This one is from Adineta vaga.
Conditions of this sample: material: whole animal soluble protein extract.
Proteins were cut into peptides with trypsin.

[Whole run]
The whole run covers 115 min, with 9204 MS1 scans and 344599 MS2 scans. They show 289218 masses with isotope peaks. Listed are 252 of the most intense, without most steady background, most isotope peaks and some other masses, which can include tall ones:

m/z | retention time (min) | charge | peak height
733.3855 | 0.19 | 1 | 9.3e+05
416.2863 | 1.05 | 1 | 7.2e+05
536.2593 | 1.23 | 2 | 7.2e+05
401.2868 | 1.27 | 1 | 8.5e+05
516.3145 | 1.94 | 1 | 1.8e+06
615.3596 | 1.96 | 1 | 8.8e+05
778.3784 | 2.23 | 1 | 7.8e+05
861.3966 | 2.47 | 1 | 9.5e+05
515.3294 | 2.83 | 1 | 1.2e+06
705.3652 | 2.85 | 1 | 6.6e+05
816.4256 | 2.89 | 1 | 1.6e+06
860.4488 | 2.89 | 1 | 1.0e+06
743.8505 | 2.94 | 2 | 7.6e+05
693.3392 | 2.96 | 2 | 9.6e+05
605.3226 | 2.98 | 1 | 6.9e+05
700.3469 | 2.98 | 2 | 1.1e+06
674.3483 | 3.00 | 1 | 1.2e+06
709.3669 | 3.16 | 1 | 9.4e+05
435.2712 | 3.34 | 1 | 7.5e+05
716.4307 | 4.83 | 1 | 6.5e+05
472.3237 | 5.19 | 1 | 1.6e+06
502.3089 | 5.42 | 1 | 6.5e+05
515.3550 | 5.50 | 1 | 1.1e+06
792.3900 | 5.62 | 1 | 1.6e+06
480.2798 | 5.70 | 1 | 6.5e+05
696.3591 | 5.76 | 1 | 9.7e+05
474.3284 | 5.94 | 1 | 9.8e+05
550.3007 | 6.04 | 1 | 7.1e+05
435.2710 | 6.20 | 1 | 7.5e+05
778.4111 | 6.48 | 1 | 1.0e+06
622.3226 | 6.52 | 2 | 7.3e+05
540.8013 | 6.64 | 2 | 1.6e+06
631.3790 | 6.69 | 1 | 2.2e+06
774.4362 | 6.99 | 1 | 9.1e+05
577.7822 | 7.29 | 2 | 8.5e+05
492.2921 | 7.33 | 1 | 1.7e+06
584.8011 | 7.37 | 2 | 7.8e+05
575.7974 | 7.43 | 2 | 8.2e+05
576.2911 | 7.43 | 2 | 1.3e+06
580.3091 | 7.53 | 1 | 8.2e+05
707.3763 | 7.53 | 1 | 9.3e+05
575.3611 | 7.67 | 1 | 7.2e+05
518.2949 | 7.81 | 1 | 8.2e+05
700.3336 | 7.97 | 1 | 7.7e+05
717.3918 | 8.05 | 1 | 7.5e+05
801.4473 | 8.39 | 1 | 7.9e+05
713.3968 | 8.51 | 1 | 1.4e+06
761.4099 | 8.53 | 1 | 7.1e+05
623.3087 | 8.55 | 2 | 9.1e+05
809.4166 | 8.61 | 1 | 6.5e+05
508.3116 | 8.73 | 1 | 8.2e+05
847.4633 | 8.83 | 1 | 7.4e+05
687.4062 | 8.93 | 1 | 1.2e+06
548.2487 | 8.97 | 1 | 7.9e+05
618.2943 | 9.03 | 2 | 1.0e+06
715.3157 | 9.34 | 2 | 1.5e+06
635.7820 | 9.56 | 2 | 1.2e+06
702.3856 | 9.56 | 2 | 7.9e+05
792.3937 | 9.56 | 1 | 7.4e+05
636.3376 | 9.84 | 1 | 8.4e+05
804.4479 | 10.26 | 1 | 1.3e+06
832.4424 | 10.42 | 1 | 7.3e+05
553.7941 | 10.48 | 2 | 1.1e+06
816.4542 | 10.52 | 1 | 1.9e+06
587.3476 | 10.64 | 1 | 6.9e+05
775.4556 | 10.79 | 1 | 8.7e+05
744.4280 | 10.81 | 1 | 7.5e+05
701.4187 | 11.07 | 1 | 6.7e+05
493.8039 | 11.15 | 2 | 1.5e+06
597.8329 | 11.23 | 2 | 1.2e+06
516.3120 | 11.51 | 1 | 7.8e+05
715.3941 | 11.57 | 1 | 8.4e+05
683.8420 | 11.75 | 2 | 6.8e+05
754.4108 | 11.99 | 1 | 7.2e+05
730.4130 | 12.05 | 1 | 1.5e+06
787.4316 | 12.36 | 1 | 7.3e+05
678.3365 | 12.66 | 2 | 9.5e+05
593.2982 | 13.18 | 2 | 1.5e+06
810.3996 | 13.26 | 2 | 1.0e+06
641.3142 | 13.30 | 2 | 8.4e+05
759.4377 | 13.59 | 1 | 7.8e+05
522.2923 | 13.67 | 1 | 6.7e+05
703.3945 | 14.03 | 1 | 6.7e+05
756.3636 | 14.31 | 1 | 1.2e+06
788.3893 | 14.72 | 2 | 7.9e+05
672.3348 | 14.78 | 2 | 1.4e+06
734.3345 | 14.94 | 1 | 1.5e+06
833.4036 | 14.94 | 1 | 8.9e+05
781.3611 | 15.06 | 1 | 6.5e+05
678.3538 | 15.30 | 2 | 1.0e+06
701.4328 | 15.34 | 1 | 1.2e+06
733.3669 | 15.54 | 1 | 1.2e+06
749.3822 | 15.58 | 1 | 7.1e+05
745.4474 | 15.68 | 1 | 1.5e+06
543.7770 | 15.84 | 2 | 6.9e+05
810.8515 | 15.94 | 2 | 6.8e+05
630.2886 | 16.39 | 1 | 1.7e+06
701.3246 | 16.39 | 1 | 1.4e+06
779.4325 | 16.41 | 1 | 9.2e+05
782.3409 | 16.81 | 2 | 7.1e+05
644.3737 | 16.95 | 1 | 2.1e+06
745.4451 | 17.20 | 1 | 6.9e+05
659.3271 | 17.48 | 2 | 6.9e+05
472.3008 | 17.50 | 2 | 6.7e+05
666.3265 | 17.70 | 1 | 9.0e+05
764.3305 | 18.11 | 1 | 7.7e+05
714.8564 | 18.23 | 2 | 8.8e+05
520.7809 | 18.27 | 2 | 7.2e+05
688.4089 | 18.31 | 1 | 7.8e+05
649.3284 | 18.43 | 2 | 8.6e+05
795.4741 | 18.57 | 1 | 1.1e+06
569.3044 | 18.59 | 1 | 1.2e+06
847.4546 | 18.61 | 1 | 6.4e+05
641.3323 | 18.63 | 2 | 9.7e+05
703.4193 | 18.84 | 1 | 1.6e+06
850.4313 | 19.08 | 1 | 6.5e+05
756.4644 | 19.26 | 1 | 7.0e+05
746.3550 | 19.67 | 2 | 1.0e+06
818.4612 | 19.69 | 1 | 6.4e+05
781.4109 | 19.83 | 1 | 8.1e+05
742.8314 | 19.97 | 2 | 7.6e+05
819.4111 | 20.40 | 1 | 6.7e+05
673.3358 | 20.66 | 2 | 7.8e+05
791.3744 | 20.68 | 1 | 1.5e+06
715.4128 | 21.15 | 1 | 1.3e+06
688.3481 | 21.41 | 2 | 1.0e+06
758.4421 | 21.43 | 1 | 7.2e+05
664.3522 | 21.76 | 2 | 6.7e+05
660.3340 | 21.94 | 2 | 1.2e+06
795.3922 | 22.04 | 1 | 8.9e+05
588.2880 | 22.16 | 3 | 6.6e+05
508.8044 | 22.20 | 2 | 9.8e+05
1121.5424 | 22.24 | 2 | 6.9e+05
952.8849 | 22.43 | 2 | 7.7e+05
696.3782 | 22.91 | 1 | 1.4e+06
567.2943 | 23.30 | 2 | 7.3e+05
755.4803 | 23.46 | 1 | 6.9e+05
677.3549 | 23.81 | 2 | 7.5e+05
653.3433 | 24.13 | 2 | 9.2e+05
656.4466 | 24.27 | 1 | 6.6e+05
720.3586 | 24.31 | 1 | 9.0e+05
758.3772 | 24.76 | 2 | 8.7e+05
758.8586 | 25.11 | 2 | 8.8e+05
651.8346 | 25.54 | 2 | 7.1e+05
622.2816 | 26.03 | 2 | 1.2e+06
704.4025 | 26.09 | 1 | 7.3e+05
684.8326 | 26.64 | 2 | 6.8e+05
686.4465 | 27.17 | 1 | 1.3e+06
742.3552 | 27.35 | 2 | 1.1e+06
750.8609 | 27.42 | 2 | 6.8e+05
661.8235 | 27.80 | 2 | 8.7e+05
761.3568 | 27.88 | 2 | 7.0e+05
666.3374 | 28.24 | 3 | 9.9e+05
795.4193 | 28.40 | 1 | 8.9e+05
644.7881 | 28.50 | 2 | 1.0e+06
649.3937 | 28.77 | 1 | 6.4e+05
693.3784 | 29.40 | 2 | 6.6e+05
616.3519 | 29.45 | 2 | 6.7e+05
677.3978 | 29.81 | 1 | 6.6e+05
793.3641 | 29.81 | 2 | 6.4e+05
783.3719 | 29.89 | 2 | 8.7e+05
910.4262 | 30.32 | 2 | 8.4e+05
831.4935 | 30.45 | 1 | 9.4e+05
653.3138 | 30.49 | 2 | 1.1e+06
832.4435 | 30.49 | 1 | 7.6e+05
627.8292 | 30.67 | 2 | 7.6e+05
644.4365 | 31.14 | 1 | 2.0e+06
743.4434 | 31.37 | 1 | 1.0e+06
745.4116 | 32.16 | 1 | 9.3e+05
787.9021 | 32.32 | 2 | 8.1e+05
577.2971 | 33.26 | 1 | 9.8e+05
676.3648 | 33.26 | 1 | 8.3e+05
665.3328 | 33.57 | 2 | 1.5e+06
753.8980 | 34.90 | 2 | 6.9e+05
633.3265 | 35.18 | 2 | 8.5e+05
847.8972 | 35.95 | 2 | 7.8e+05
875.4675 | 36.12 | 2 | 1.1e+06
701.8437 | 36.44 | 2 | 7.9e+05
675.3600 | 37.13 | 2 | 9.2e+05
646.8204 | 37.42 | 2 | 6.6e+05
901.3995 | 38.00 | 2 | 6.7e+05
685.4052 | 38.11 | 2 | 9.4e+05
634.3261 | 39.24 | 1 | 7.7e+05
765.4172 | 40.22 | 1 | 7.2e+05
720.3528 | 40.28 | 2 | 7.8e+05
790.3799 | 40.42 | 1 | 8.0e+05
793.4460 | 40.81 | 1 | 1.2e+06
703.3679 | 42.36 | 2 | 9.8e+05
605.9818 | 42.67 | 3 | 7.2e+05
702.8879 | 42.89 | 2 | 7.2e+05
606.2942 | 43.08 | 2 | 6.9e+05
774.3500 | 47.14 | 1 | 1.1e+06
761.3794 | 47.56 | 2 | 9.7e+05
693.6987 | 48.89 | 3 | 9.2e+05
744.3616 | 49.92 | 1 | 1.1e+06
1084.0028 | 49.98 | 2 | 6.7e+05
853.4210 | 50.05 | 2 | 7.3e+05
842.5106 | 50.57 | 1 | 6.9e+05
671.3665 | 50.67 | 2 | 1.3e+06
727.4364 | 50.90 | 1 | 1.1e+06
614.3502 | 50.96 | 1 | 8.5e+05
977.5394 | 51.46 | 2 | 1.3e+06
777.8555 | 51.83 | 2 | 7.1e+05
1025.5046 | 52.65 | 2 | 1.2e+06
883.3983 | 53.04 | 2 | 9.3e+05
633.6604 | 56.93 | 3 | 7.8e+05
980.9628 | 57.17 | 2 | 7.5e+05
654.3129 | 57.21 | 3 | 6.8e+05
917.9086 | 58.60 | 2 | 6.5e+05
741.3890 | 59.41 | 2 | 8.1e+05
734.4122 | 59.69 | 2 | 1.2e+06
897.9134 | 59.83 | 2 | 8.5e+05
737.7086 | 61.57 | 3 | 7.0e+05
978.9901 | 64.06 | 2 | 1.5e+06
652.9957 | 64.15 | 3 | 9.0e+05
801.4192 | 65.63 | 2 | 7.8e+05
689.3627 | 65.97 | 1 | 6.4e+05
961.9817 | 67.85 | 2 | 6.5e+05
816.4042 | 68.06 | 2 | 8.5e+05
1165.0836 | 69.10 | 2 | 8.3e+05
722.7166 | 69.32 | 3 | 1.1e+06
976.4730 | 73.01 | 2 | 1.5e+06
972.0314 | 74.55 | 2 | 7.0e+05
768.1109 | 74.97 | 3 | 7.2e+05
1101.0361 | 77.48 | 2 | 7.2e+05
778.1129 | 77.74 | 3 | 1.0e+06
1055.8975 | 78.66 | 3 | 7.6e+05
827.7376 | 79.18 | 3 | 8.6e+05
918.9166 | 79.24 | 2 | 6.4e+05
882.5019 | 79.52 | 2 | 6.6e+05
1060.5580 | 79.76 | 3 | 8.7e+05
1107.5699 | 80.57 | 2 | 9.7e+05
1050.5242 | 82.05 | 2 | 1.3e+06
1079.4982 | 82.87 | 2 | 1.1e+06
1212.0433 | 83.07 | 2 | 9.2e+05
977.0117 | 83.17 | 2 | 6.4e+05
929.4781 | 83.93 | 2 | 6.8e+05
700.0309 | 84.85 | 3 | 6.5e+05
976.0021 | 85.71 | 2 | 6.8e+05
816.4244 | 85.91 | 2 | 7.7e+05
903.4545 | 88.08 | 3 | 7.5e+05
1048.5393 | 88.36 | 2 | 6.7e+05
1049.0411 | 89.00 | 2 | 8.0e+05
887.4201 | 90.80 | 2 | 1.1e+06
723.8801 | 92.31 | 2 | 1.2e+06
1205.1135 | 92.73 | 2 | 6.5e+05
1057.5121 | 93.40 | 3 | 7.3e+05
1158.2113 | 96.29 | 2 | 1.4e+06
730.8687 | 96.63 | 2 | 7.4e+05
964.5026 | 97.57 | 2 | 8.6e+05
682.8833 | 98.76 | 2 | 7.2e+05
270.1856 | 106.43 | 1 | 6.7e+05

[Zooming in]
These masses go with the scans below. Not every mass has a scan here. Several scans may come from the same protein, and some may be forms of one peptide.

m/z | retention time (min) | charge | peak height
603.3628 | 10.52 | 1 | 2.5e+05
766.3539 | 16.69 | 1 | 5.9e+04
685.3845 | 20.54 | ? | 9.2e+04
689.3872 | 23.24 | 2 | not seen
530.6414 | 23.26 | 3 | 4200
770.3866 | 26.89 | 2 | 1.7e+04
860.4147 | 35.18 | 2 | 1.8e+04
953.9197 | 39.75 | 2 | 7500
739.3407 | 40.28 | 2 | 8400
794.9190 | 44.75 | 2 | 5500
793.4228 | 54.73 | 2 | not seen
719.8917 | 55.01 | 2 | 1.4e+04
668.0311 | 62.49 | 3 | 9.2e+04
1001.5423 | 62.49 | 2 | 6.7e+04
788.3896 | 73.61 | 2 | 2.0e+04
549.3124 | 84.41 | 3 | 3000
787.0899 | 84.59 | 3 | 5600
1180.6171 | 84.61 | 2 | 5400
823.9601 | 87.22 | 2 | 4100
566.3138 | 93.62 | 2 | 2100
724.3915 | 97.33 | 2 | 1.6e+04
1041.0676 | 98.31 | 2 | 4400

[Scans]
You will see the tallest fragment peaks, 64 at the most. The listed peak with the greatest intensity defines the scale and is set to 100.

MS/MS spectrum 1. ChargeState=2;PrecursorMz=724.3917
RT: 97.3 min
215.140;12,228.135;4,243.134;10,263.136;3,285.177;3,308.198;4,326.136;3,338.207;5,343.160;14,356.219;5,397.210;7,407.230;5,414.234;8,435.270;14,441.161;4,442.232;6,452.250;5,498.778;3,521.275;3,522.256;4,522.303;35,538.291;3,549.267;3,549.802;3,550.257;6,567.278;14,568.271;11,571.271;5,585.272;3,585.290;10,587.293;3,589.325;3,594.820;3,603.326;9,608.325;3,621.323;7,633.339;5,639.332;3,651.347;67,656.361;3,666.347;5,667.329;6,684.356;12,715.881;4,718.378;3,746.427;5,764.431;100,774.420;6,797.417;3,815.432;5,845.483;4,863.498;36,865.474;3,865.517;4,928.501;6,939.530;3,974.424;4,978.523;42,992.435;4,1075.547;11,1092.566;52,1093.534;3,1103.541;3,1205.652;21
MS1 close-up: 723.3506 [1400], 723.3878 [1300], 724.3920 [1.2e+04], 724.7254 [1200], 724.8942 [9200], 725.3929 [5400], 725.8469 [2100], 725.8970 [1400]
ID: ELLNDVIQ(+0.98)SFLR
Certainty: very high, 99%
Peak identities: {"y6": 764.431, "y5": 651.347, "y9": 1092.566, "y8": 978.523, "y7": 863.498, "y4": 522.303, "y10": 1205.652, "internal LND": 343.160, "y3": 435.270, "b5-H2O": 567.278, "b6": 684.356, "a2": 215.140, "y9-NH3": 1075.547, "b2": 243.134, "b5": 585.290, "y10++": 603.326, "internal LNDV": 442.232, "b6-NH3": 667.329, "b3": 356.219, "y5-H2O": 633.339, "b4-H2O": 452.250, "b3-H2O": 338.207, "b6-H2O": 666.347, "y6-H2O": 746.427, "precursor-NH3++": 715.881, "y7-H2O": 845.483, "internal LN": 228.135, "y10-NH3++": 594.820, "a6": 656.361}

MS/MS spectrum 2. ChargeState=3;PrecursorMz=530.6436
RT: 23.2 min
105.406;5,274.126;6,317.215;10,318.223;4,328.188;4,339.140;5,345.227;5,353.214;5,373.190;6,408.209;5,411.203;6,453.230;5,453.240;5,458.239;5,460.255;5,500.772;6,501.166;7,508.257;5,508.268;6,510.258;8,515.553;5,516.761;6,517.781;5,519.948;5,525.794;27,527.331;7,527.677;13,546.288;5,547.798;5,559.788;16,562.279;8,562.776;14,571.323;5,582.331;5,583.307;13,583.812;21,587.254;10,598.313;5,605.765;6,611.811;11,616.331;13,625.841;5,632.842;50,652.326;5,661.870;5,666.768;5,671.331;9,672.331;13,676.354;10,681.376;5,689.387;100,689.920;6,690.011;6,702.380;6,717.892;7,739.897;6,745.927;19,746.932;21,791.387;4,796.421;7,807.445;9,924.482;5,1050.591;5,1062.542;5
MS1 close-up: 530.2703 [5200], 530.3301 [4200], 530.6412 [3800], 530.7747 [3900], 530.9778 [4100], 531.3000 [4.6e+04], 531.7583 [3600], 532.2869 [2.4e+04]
ID: VIIVDSRPQQHGLK
Certainty: very high, 99%
Peak identities: {"y12++": 689.387, "y11++": 632.842, "y9++": 525.794, "y13++": 745.927, "y10++": 583.307, "y3": 317.215, "y7": 807.445, "y5": 582.331, "y9": 1050.591, "internal VDSR": 458.239, "internal IVD": 328.188}

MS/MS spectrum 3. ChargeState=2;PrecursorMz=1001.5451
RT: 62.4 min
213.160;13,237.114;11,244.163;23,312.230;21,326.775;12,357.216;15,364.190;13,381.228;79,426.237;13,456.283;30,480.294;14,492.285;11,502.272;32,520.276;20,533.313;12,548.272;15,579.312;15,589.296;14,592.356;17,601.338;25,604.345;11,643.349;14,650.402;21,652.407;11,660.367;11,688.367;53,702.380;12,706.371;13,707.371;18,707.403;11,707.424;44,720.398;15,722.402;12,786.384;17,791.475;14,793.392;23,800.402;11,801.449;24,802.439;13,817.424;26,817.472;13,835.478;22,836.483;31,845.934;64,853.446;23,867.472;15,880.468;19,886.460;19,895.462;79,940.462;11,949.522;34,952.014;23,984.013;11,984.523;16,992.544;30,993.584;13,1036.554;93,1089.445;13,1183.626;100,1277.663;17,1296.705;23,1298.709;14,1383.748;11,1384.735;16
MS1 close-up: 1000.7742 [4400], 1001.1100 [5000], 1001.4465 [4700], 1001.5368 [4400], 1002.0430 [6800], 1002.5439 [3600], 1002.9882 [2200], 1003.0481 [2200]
ID: VLVGSYSIFSNQGGLVHPK
Certainty: moderate, 75%
Peak identities: {"y11": 1183.626, "y10": 1036.554, "y17++": 895.462, "y3": 381.228, "y16++": 845.934, "b7-H2O": 688.367, "y7": 707.424, "y9": 949.522, "b5": 456.283, "precursor-H2O++": 992.544, "y15++": 817.424, "b6-H2O": 601.338, "b8-H2O": 801.449, "y2": 244.163, "y18++": 952.014, "y12": 1296.705, "y8": 835.478, "b3": 312.230, "y6": 650.402, "y17-H2O++": 886.460, "b12-H2O": 1277.663, "internal LVGS": 357.216, "y4": 480.294, "b7": 706.371, "b2": 213.160, "internal YSI": 364.190, "y13": 1383.748}

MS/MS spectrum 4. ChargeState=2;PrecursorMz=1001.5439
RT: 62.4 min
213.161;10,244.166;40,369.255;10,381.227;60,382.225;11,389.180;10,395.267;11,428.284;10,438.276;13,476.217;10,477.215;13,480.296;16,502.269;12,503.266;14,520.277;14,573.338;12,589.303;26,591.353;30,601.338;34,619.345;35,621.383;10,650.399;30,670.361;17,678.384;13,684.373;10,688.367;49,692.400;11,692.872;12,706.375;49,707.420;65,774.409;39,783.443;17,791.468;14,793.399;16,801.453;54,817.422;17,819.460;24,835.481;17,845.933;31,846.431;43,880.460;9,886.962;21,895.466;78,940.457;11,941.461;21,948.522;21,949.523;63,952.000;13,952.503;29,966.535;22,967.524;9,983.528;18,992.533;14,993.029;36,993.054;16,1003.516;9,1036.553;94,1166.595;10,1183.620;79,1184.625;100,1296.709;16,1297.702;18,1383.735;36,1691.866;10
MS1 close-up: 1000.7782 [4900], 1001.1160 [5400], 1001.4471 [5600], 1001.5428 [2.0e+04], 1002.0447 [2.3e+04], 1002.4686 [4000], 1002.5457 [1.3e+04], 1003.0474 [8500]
ID: VLVGSYSIFSNQGGLVHPK
Certainty: moderate, 75%
Peak identities: {"y11 M+1": 1184.625, "y10": 1036.553, "y11": 1183.620, "y17++": 895.466, "y7": 707.420, "y9": 949.523, "y3": 381.227, "b8-H2O": 801.453, "b7": 706.375, "b7-H2O": 688.367, "y16++ M+1": 846.431, "y2": 244.166, "y13": 1383.735, "precursor-NH3++": 993.029, "b6": 619.345, "b6-H2O": 601.338, "y16++": 845.933, "y6": 650.399, "a6": 591.353, "y18++ M+1": 952.503, "b8": 819.460, "b9": 966.535, "b9-H2O": 948.522, "y17-NH3++": 886.962, "y12 M+1": 1297.702, "y15++": 817.422, "y8": 835.481, "y4": 480.296, "y12": 1296.709, "a8": 791.468, "precursor-H2O++": 992.533, "b5-H2O": 438.276, "y18++": 952.000, "a7": 678.384, "y11-NH3": 1166.595, "b2": 213.161, "b4": 369.255}

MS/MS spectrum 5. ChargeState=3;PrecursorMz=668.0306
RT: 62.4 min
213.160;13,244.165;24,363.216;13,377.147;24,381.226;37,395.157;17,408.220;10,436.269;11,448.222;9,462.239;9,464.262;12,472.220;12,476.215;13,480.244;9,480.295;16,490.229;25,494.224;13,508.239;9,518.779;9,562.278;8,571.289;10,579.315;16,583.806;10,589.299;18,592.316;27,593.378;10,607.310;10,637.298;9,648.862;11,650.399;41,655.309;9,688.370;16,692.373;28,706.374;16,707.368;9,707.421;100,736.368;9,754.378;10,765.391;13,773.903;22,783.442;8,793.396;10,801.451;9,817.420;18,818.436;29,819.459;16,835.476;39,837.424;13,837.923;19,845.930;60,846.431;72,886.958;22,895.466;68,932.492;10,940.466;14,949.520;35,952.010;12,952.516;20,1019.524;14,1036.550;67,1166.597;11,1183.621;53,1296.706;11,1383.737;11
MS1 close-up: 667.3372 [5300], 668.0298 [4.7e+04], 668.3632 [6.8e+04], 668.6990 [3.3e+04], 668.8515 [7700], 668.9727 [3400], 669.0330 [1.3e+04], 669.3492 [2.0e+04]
ID: VLVGSYSIFSNQGGLVHPK
Certainty: moderate, 75%
Peak identities: {"y7": 707.421, "y16++ M+1": 846.431, "y17++": 895.466, "y10": 1036.550, "y16++": 845.930, "y11": 1183.621, "y6": 650.399, "y8": 835.476, "y3": 381.226, "y9": 949.520, "y13++": 692.373, "y11++": 592.316, "y2": 244.165, "y17-NH3++": 886.958, "y14++": 773.903, "y18++ M+1": 952.516, "y16-NH3++ M+1": 837.923, "y15++": 817.420, "internal GSYS": 395.157, "b7-H2O": 688.370, "b7": 706.374, "b8": 819.459, "y4": 480.295, "y10-NH3": 1019.524, "b2": 213.160, "y3-H2O": 363.216, "y14-NH3++": 765.391, "y16-NH3++": 837.424, "y18++": 952.010, "y12": 1296.706, "y13": 1383.737, "y11-NH3": 1166.597, "y12++": 648.862, "y11-NH3++": 583.806, "y5": 593.378, "y9-NH3": 932.492, "b8-H2O": 801.451, "y10++": 518.779}

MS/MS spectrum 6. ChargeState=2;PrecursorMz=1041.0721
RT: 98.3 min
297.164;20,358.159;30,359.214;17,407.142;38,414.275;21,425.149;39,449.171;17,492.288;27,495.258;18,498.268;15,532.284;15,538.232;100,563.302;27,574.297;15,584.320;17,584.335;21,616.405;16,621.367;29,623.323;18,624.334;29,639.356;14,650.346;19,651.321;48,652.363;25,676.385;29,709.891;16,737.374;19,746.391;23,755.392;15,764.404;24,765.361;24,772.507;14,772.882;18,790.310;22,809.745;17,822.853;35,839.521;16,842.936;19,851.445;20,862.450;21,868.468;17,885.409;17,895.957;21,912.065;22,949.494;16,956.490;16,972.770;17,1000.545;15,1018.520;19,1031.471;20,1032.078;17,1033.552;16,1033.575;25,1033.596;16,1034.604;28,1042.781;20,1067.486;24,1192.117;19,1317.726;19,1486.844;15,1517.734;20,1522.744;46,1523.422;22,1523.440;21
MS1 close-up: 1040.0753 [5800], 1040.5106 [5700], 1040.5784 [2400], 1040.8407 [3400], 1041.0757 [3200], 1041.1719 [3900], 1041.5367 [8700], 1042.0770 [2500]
ID: C(+57.02)TYILINAVPFIISEVTK
Certainty: high, 90%
Peak identities: {"b4": 538.232, "b5": 651.321, "b3": 425.149, "b3-H2O": 407.142, "y6": 676.385, "y5": 563.302, "b6": 764.404, "b6-H2O": 746.391, "y12": 1317.726, "a5": 623.323, "precursor-H2O++": 1032.078, "y9": 1033.596, "b8": 949.494}

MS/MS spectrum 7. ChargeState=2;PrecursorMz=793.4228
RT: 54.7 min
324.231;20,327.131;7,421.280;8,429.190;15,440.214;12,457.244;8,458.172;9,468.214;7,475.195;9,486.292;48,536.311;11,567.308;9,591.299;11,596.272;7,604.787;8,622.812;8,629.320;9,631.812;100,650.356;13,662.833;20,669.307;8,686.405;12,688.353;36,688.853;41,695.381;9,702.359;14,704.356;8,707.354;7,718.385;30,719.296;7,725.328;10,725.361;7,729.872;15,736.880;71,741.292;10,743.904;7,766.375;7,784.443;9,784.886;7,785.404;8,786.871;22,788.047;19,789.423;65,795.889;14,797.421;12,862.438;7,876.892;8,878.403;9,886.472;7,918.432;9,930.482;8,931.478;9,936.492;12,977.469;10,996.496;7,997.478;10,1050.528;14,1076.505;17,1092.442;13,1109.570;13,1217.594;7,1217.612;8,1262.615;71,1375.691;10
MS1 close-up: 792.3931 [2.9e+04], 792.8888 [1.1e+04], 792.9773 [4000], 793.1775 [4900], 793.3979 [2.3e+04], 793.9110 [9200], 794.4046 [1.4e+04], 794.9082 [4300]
ID: IPLPDNFASTQQVR
Certainty: very high, 99%
Peak identities: {"y11++": 631.812, "y11": 1262.615, "y13++": 736.880, "y7": 789.423, "y12++ M+1": 688.853, "y12++": 688.353, "y6": 718.385, "b3": 324.231, "y9": 1050.528, "b6": 650.356, "internal LPDN": 440.214, "y8": 936.492, "b7": 797.421, "b5": 536.311, "y12": 1375.691, "internal TQQV": 457.244, "y11-H2O++": 622.812, "b4": 421.280, "internal PDN": 327.131}

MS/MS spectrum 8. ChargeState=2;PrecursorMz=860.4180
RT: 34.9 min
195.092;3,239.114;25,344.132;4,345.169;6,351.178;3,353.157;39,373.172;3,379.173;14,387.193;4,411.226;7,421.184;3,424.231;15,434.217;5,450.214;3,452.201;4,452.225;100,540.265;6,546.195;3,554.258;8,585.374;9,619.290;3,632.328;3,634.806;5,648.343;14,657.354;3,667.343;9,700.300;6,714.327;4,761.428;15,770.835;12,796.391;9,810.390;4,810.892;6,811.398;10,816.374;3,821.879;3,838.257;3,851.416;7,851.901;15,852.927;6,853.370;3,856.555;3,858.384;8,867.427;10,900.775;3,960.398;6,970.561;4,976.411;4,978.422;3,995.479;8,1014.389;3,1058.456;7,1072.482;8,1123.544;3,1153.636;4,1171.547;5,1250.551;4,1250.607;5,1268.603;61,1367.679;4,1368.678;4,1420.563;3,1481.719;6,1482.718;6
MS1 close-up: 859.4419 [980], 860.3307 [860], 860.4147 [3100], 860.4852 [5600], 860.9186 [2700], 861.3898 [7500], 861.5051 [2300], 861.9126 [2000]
ID: THNVPVLVC(+57.02)C(+57.02)ETYK
Certainty: very high, 99%
Peak identities: {"b4": 452.225, "y10": 1268.603, "b3": 353.157, "b2": 239.114, "a4": 424.231, "b7": 761.428, "precursor-NH3++": 851.901, "b6": 648.343, "y8": 1072.482, "precursor-H2O++": 851.416, "y3": 411.226, "y12 M+1": 1482.718, "y5": 700.300, "y12": 1481.719, "y4": 540.265, "y10-H2O": 1250.607, "y9": 1171.547, "b4-H2O": 434.217, "y10++": 634.806, "y11 M+1": 1368.678, "y11": 1367.679, "internal HNV": 351.178}

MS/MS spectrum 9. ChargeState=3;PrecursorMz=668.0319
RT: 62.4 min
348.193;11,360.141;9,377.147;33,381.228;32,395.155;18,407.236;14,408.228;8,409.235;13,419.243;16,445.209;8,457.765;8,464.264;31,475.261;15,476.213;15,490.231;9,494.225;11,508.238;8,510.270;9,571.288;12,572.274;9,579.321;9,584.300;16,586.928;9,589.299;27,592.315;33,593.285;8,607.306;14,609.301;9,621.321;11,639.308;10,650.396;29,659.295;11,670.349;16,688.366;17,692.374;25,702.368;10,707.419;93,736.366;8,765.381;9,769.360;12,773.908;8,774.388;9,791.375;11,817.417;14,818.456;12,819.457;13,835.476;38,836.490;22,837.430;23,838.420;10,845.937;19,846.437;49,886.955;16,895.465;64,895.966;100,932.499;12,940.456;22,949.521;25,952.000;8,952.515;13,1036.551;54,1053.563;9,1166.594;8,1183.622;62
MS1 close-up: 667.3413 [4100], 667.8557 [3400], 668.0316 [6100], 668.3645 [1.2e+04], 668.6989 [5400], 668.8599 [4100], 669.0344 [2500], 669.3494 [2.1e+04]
ID: VLVGSYSIFSNQGGLVHPK
Certainty: moderate, 75%
Peak identities: {"y17++ M+1": 895.966, "y7": 707.419, "y17++": 895.465, "y11": 1183.622, "y10": 1036.551, "y8": 835.476, "y11++": 592.315, "y3": 381.228, "y6": 650.396, "y13++": 692.374, "y9": 949.521, "y16-NH3++": 837.430, "y16++": 845.937, "internal GSYS": 395.155, "b7-H2O": 688.366, "y17-NH3++": 886.955, "y9++": 475.261, "y15++": 817.417, "b8": 819.457, "y9-NH3": 932.499, "y8-NH3": 818.456, "internal SIF": 348.193, "y14-NH3++": 765.381, "b10": 1053.563, "y10-NH3++": 510.270, "y11-NH3": 1166.594, "y18++": 952.000, "y14++": 773.908}

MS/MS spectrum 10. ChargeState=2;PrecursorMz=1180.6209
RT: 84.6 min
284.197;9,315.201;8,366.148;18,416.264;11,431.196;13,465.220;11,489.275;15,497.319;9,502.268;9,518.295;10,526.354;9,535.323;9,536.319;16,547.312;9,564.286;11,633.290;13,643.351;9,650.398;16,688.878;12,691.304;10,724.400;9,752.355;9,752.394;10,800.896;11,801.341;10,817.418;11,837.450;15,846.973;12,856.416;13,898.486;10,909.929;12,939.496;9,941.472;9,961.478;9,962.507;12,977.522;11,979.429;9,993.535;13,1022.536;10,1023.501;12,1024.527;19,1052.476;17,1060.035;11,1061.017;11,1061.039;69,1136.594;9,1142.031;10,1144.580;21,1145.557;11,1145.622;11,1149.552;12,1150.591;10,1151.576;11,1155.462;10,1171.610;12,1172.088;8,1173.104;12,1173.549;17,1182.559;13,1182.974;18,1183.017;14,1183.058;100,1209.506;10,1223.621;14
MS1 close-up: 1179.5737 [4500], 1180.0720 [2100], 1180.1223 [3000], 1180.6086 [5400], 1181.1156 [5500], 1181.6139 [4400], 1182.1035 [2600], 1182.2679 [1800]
ID: SMFVVSKPEFGLVTGDILTYR picked at isotope +1
Certainty: low, 50%
Peak identities: {"b3": 366.148, "y7": 837.450, "precursor-NH3++": 1171.610, "b5": 564.286, "b4": 465.220, "y16++": 898.486, "y20++": 1136.594, "y17-NH3++": 939.496}

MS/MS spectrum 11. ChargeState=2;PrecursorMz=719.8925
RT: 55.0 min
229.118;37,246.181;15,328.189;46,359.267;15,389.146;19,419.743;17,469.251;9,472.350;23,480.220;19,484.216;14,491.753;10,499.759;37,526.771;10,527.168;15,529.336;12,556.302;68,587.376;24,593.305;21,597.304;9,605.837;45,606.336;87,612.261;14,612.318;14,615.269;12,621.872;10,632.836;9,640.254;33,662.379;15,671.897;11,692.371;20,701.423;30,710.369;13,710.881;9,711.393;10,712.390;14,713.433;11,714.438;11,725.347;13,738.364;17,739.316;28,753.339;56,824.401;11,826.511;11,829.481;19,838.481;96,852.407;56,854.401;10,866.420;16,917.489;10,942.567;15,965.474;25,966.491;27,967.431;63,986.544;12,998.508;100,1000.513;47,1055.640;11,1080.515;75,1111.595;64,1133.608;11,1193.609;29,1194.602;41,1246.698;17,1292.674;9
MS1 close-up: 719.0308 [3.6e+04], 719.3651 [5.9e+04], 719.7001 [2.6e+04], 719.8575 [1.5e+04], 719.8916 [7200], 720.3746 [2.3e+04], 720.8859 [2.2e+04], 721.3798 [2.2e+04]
ID: DLVLC(+57.02)HNDLLVK
Certainty: very high, 99%
Peak identities: {"y8": 998.508, "y7": 838.481, "b9": 1080.515, "y9++": 556.302, "y9": 1111.595, "b8": 967.431, "b7": 852.407, "b3": 328.189, "y10++": 605.837, "b10 M+1": 1194.602, "b2": 229.118, "y8++": 499.759, "y6": 701.423, "b10": 1193.609, "y5": 587.376, "y4": 472.350, "internal HNDL": 480.220, "y7++": 419.743, "b6": 738.364, "y2": 246.181, "y11++": 662.379, "internal C(+57.02)HND": 527.168, "y3": 359.267, "b8++": 484.216, "a6": 710.369, "precursor-H2O++": 710.881, "b11": 1292.674, "b10++": 597.304}

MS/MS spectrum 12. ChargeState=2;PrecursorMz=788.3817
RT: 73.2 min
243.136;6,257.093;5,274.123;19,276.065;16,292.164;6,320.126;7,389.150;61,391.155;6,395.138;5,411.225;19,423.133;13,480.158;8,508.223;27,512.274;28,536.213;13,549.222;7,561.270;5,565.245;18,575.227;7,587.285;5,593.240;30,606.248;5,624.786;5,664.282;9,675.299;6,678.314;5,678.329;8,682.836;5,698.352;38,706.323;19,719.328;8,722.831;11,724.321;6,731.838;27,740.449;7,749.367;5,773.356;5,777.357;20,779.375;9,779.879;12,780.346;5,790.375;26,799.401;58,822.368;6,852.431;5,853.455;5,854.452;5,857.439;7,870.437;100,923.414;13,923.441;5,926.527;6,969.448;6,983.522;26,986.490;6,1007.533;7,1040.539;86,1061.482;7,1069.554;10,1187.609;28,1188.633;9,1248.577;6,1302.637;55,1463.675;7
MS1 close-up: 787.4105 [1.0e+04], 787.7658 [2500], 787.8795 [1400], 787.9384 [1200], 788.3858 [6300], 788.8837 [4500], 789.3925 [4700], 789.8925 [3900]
ID: IC(+57.02)DFGLATWTTYK
Certainty: very high, 99%
Peak identities: {"y7": 870.437, "y9": 1040.539, "b3": 389.150, "y6": 799.401, "y11": 1302.637, "y5": 698.352, "b5": 593.240, "y10": 1187.609, "y4": 512.274, "y12++": 731.838, "a4": 508.223, "y8": 983.522, "b7": 777.357, "b6": 706.323, "y3": 411.225, "b2": 274.123, "a5": 565.245, "internal C(+57.02)D": 276.065, "internal C(+57.02)DF": 423.133, "b4": 536.213, "precursor-H2O++ M+1": 779.879, "y12-H2O++": 722.831, "precursor-H2O++": 779.375, "internal C(+57.02)DFG": 480.158, "a6": 678.329, "b5-H2O": 575.227, "internal DFG": 320.126, "b11-H2O": 1248.577, "y2-H2O": 292.164, "a7": 749.367, "y7-H2O": 852.431}

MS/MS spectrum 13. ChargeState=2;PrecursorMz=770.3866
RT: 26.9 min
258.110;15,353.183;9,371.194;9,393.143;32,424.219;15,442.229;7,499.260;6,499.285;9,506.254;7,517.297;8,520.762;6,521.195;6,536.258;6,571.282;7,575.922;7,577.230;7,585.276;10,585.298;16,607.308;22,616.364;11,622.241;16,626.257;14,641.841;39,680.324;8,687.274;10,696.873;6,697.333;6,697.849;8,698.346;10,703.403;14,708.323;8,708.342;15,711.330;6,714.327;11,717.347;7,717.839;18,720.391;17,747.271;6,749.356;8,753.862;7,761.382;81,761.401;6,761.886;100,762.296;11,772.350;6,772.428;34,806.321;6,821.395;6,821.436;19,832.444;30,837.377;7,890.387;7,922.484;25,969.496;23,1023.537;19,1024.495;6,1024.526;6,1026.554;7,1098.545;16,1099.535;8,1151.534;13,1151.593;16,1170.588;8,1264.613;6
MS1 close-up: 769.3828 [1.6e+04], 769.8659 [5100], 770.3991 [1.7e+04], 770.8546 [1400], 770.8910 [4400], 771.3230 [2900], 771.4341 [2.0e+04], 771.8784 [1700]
ID: no peptide assigned

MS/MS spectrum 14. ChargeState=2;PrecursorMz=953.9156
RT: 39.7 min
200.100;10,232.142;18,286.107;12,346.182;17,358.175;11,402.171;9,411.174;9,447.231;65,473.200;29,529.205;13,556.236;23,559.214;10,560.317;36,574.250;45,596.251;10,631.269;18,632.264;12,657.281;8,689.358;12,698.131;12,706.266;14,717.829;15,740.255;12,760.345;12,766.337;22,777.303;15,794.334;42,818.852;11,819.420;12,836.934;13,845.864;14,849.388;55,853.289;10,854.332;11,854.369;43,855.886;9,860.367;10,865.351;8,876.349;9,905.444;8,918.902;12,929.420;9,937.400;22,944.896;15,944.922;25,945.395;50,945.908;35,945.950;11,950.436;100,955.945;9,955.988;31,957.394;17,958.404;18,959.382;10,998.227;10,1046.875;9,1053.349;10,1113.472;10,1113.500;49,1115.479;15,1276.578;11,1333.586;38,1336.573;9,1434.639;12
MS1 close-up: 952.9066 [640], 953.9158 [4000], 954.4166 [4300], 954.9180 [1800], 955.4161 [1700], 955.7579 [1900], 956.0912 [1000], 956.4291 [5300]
ID: AQASDTGYYTC(+57.02)ELTNGR
Certainty: very high, 99%
Peak identities: {"y8": 950.436, "y4": 447.231, "y7": 849.388, "precursor-NH3++": 945.395, "y9": 1113.500, "b6": 574.250, "y15++": 854.369, "b8": 794.334, "y11": 1333.586, "y5": 560.317, "b5": 473.200, "precursor-H2O++": 944.922, "b6-H2O": 556.236, "y13-H2O++": 766.337, "b9 M+1": 958.404, "y2": 232.142, "b7": 631.269, "y3": 346.182, "b9": 957.394, "y12++": 717.829, "b8-NH3": 777.303, "y15-NH3++": 845.864, "y6": 689.358, "y12": 1434.639, "y14++": 818.852, "y10": 1276.578, "b4": 358.175, "b2": 200.100}

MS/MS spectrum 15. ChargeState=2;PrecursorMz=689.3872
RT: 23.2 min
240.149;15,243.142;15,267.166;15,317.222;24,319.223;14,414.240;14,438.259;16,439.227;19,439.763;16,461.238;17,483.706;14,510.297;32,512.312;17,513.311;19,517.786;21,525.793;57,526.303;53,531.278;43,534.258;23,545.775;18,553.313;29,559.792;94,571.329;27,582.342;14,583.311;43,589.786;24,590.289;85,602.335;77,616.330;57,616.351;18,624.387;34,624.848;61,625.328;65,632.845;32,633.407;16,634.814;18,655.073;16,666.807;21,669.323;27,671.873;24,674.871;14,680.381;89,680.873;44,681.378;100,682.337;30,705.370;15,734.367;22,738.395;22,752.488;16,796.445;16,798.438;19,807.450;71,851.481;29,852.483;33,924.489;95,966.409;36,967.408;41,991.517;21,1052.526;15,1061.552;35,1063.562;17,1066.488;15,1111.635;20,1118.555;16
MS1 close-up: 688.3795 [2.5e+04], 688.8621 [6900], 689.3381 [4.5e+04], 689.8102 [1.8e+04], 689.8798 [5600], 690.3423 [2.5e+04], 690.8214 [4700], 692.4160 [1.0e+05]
Against scan 2, this peptide measures about 212.15 Da lighter. The peaks in common include scan 2's y3, y5, y7, y9++, y10++ and y11++.
ID: IVDSRPQQHGLK
Certainty: very high, 99%
Peak identities: {"b8": 924.489, "b10++": 559.792, "precursor-H2O++": 680.381, "y7": 807.450, "y9++": 525.793, "b11++": 616.330, "precursor-NH3++": 680.873, "b9++": 531.278, "y10++": 583.311, "b9": 1061.552, "y11++": 632.845, "b5-H2O": 553.313, "b5": 571.329, "y3": 317.222, "b10": 1118.555, "b7": 796.445, "y5": 582.342}

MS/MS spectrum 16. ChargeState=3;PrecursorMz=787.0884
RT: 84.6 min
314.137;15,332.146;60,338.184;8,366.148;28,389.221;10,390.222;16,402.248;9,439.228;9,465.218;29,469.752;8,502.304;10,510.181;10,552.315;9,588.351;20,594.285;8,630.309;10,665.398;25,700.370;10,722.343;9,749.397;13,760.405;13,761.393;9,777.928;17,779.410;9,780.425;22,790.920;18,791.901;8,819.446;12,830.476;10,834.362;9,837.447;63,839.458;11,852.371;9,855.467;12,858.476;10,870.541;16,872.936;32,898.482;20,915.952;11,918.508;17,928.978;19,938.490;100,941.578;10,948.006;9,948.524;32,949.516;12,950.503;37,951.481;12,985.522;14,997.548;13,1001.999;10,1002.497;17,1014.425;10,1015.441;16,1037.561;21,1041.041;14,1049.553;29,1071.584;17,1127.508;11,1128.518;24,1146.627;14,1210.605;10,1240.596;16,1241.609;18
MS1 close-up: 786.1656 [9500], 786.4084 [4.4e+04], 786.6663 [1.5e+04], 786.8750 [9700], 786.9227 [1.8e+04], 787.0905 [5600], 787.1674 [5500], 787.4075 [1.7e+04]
ID: SMFVVSKPEFGLVTGDILTYR
Certainty: very high, 99%
Peak identities: {"y8": 938.490, "y7": 837.447, "b4": 465.218, "b3": 366.148, "y5": 665.398, "y6": 780.425, "y9": 1037.561, "y16++": 898.482, "y14++": 790.920, "y18++": 997.548, "b7": 779.410, "y3": 439.228, "y4": 552.315, "y17++": 948.006, "b7-H2O": 761.393, "y2": 338.184, "y8++": 469.752}

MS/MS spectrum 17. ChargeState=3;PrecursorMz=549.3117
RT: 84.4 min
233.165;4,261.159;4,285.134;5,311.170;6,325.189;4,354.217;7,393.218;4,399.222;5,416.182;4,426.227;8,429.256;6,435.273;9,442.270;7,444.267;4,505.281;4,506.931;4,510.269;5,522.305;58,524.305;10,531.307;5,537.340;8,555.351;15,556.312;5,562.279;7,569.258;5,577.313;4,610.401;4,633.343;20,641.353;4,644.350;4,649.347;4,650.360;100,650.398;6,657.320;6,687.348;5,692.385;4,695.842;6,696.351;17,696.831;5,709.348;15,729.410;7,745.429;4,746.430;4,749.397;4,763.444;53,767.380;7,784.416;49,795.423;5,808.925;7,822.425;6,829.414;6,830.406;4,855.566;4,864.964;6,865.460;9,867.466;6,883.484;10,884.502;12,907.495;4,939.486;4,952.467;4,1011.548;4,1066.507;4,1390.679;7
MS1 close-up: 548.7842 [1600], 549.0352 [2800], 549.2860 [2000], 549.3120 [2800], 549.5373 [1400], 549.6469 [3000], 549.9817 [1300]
ID: AKELLNDVIQSFLR
Certainty: high, 95%
Peak identities: {"y5": 650.360, "y4": 522.305, "y6": 763.444, "b7": 784.416, "y5-NH3": 633.343, "b5": 555.351, "b8": 883.484, "y3": 435.273, "b5-H2O": 537.340, "b4": 442.270, "b7-NH3": 767.380, "b3-H2O": 311.170, "y4-NH3": 505.281, "y6-NH3": 746.430, "y6-H2O": 745.429, "internal FL-CO": 233.165, "internal FL": 261.159}

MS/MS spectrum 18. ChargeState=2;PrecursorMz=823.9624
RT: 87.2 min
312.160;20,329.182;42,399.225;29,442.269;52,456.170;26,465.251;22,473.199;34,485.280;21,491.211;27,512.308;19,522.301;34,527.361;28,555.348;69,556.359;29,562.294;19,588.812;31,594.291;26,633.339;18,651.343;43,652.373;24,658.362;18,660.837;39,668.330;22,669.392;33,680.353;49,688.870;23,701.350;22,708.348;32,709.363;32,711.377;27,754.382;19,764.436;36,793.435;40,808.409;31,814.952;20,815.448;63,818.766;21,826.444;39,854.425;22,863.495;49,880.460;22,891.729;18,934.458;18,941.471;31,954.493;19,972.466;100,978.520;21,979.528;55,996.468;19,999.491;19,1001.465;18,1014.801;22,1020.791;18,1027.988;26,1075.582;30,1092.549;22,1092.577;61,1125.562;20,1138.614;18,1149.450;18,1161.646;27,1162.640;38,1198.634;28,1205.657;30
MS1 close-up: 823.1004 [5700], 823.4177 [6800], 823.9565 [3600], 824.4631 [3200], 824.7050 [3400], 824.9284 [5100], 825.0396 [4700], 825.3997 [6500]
Relative to scan 17, this peptide measures about 1.00 Da heavier. Shared peaks include scan 17's b4, b5 and y4. Shifted by that mass: that scan's y5 to 651.343, y6 to 764.436.
ID: AKELLNDVIQ(+0.98)SFLR
Certainty: very high, 99%
Peak identities: {"b5": 555.348, "precursor-NH3++": 815.448, "y9": 1092.577, "b9-NH3": 979.528, "b4": 442.269, "b12++": 680.353, "y7": 863.495, "y5": 651.343, "b3": 329.182, "y6": 764.436, "y4": 522.301, "b6": 669.392, "y10": 1205.657, "b6-NH3": 652.373, "y8": 978.520, "precursor-H2O++": 814.952, "b3-NH3": 312.160, "y5-H2O": 633.339}

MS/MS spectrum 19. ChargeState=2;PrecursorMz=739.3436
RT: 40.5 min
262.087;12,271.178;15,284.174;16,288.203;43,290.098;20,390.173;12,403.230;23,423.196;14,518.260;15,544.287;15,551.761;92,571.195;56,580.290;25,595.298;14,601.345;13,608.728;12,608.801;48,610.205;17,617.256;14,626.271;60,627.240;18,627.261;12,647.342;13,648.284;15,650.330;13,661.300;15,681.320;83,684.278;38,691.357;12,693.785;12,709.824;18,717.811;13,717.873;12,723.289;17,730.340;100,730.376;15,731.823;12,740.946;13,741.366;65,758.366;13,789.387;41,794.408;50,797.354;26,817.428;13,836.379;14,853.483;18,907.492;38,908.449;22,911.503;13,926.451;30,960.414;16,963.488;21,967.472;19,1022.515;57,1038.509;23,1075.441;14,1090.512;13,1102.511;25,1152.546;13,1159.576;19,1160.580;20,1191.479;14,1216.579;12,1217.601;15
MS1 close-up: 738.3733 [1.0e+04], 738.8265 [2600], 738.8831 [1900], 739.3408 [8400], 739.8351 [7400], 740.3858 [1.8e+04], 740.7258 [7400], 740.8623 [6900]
ID: C(+57.02)TGHDLIYDDLR
Certainty: very high, 99%
Peak identities: {"precursor-H2O++": 730.340, "y5": 681.320, "y8": 1022.515, "b5": 571.195, "y6": 794.408, "y10++": 608.801, "y2": 288.203, "b6": 684.278, "y7": 907.492, "b7": 797.354, "y9++": 580.290, "y3": 403.230, "y9 M+1": 1160.580, "y9": 1159.576, "b8": 960.414, "y4": 518.260, "y2-NH3": 271.178, "b9": 1075.441, "internal GHDL": 423.196, "y11-H2O++": 650.330, "y10": 1216.579, "b7-H2O++": 390.173, "b2": 262.087}

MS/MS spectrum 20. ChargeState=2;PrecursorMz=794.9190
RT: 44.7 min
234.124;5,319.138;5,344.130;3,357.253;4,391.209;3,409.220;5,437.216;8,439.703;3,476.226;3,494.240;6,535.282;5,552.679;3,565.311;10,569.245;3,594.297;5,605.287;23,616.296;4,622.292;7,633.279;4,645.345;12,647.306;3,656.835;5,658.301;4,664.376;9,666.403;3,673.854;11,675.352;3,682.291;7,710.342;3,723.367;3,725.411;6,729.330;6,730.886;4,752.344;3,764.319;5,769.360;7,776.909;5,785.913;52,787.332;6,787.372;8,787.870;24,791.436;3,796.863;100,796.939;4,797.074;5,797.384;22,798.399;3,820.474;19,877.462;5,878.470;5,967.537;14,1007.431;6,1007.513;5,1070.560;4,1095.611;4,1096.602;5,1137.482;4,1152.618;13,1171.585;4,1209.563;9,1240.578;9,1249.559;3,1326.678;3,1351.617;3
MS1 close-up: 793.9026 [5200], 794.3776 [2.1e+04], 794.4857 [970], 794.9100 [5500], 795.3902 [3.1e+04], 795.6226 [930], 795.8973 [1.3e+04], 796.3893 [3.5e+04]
ID: ELGHGQFGVVYQVR
Certainty: very high, 99%
Peak identities: {"precursor-H2O++": 785.913, "y7": 820.474, "y8": 967.537, "y10": 1152.618, "y11++": 645.345, "y12++": 673.854, "y4": 565.311, "y5": 664.376, "b4": 437.216, "b6": 622.292, "b7": 769.360, "b5": 494.240, "a4": 409.220, "b11++": 594.297, "b10-NH3": 1007.513, "y9": 1095.611, "b7-NH3": 752.344, "b5-H2O": 476.226}

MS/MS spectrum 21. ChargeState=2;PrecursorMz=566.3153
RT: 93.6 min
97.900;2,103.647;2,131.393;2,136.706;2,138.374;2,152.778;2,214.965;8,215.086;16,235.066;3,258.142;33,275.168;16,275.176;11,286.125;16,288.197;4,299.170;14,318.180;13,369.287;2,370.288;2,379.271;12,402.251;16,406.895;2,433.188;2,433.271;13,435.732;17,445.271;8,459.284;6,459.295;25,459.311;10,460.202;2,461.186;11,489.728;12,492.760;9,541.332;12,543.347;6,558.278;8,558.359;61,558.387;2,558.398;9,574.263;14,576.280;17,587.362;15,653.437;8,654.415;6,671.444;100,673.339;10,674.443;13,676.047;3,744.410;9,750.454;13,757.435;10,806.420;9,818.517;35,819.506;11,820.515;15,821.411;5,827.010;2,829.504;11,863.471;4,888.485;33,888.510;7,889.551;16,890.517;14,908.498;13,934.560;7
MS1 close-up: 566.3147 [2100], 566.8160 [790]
ID: C(+39.99)VAFLVAIQK
Certainty: moderate, 65%
Peak identities: {"y6": 671.444, "y5": 558.359, "y7": 818.517, "y2-NH3": 258.142, "y4": 459.295, "a3": 286.125, "y8": 889.551, "a2": 215.086, "y2": 275.168, "b5": 574.263, "internal VAF": 318.180, "y5-NH3": 541.332, "b4": 461.186, "b6": 673.339, "y8++": 445.271, "y6-NH3": 654.415, "a4": 433.188}

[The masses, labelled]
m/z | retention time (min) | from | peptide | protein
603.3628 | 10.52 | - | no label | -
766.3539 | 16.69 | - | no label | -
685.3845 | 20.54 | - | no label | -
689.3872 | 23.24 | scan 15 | IVDSRPQQHGLK | Translation initiation factor eIF2B subunit delta (A0A813P6U0)
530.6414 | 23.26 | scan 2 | VIIVDSRPQQHGLK | Translation initiation factor eIF2B subunit delta (A0A813P6U0)
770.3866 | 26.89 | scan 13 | no label | -
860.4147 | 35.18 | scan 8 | THNVPVLVC(+57.02)C(+57.02)ETYK | Translation initiation factor eIF2B subunit delta (A0A813P6U0)
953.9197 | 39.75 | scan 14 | AQASDTGYYTC(+57.02)ELTNGR | Receptor protein-tyrosine kinase (A0A814CUA0)
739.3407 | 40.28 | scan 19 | C(+57.02)TGHDLIYDDLR | Receptor protein-tyrosine kinase (A0A814CUA0)
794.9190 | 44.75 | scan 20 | ELGHGQFGVVYQVR | Receptor protein-tyrosine kinase (A0A814CUA0)
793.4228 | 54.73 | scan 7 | IPLPDNFASTQQVR | Receptor protein-tyrosine kinase (A0A814CUA0)
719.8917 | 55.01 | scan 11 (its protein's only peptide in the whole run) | DLVLC(+57.02)HNDLLVK | Uncharacterized protein (A0A813YX38) (rests on one peptide)
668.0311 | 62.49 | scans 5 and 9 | VLVGSYSIFSNQGGLVHPK (uncertain) | -
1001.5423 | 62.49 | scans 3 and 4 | VLVGSYSIFSNQGGLVHPK (uncertain) | -
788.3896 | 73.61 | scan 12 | IC(+57.02)DFGLATWTTYK | Receptor protein-tyrosine kinase (A0A814CUA0)
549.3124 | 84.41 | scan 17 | AKELLNDVIQSFLR | a variant or close relative of Translation initiation factor eIF2B subunit delta (A0A813P6U0)
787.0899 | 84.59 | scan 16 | SMFVVSKPEFGLVTGDILTYR | Receptor protein-tyrosine kinase (A0A814CUA0)
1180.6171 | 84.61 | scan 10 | SMFVVSKPEFGLVTGDILTYR picked at isotope +1 (only a guess) | Receptor protein-tyrosine kinase (A0A814CUA0), if the peptide is right
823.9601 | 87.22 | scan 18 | AKELLNDVIQ(+0.98)SFLR | a variant or close relative of Translation initiation factor eIF2B subunit delta (A0A813P6U0)
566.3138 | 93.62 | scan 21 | C(+39.99)VAFLVAIQK (uncertain) | Translation initiation factor eIF2B subunit delta (A0A813P6U0), if the peptide is right
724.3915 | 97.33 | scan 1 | ELLNDVIQ(+0.98)SFLR | a variant or close relative of Translation initiation factor eIF2B subunit delta (A0A813P6U0)
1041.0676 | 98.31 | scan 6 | C(+57.02)TYILINAVPFIISEVTK | a variant or close relative of Translation initiation factor eIF2B subunit delta (A0A813P6U0)

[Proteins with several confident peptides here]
- Scans 1, 2, 6, 8, 15, 17 and 18: 6 peptides of Translation initiation factor eIF2B subunit delta (QVE165_LOCUS1444, A0A813P6U0, Adineta steineri) or of its close relatives. Scan 21 may belong here too.
- Scans 7, 12, 14, 16, 19 and 20: 6 peptides of Receptor protein-tyrosine kinase (EDS130_LOCUS14805, A0A814CUA0, Adineta ricciae). These scans cover residues 626-658, 814-830, 914-927, 947-960 and 1156-1168 of its 1473 residues. Scan 10 may belong here too.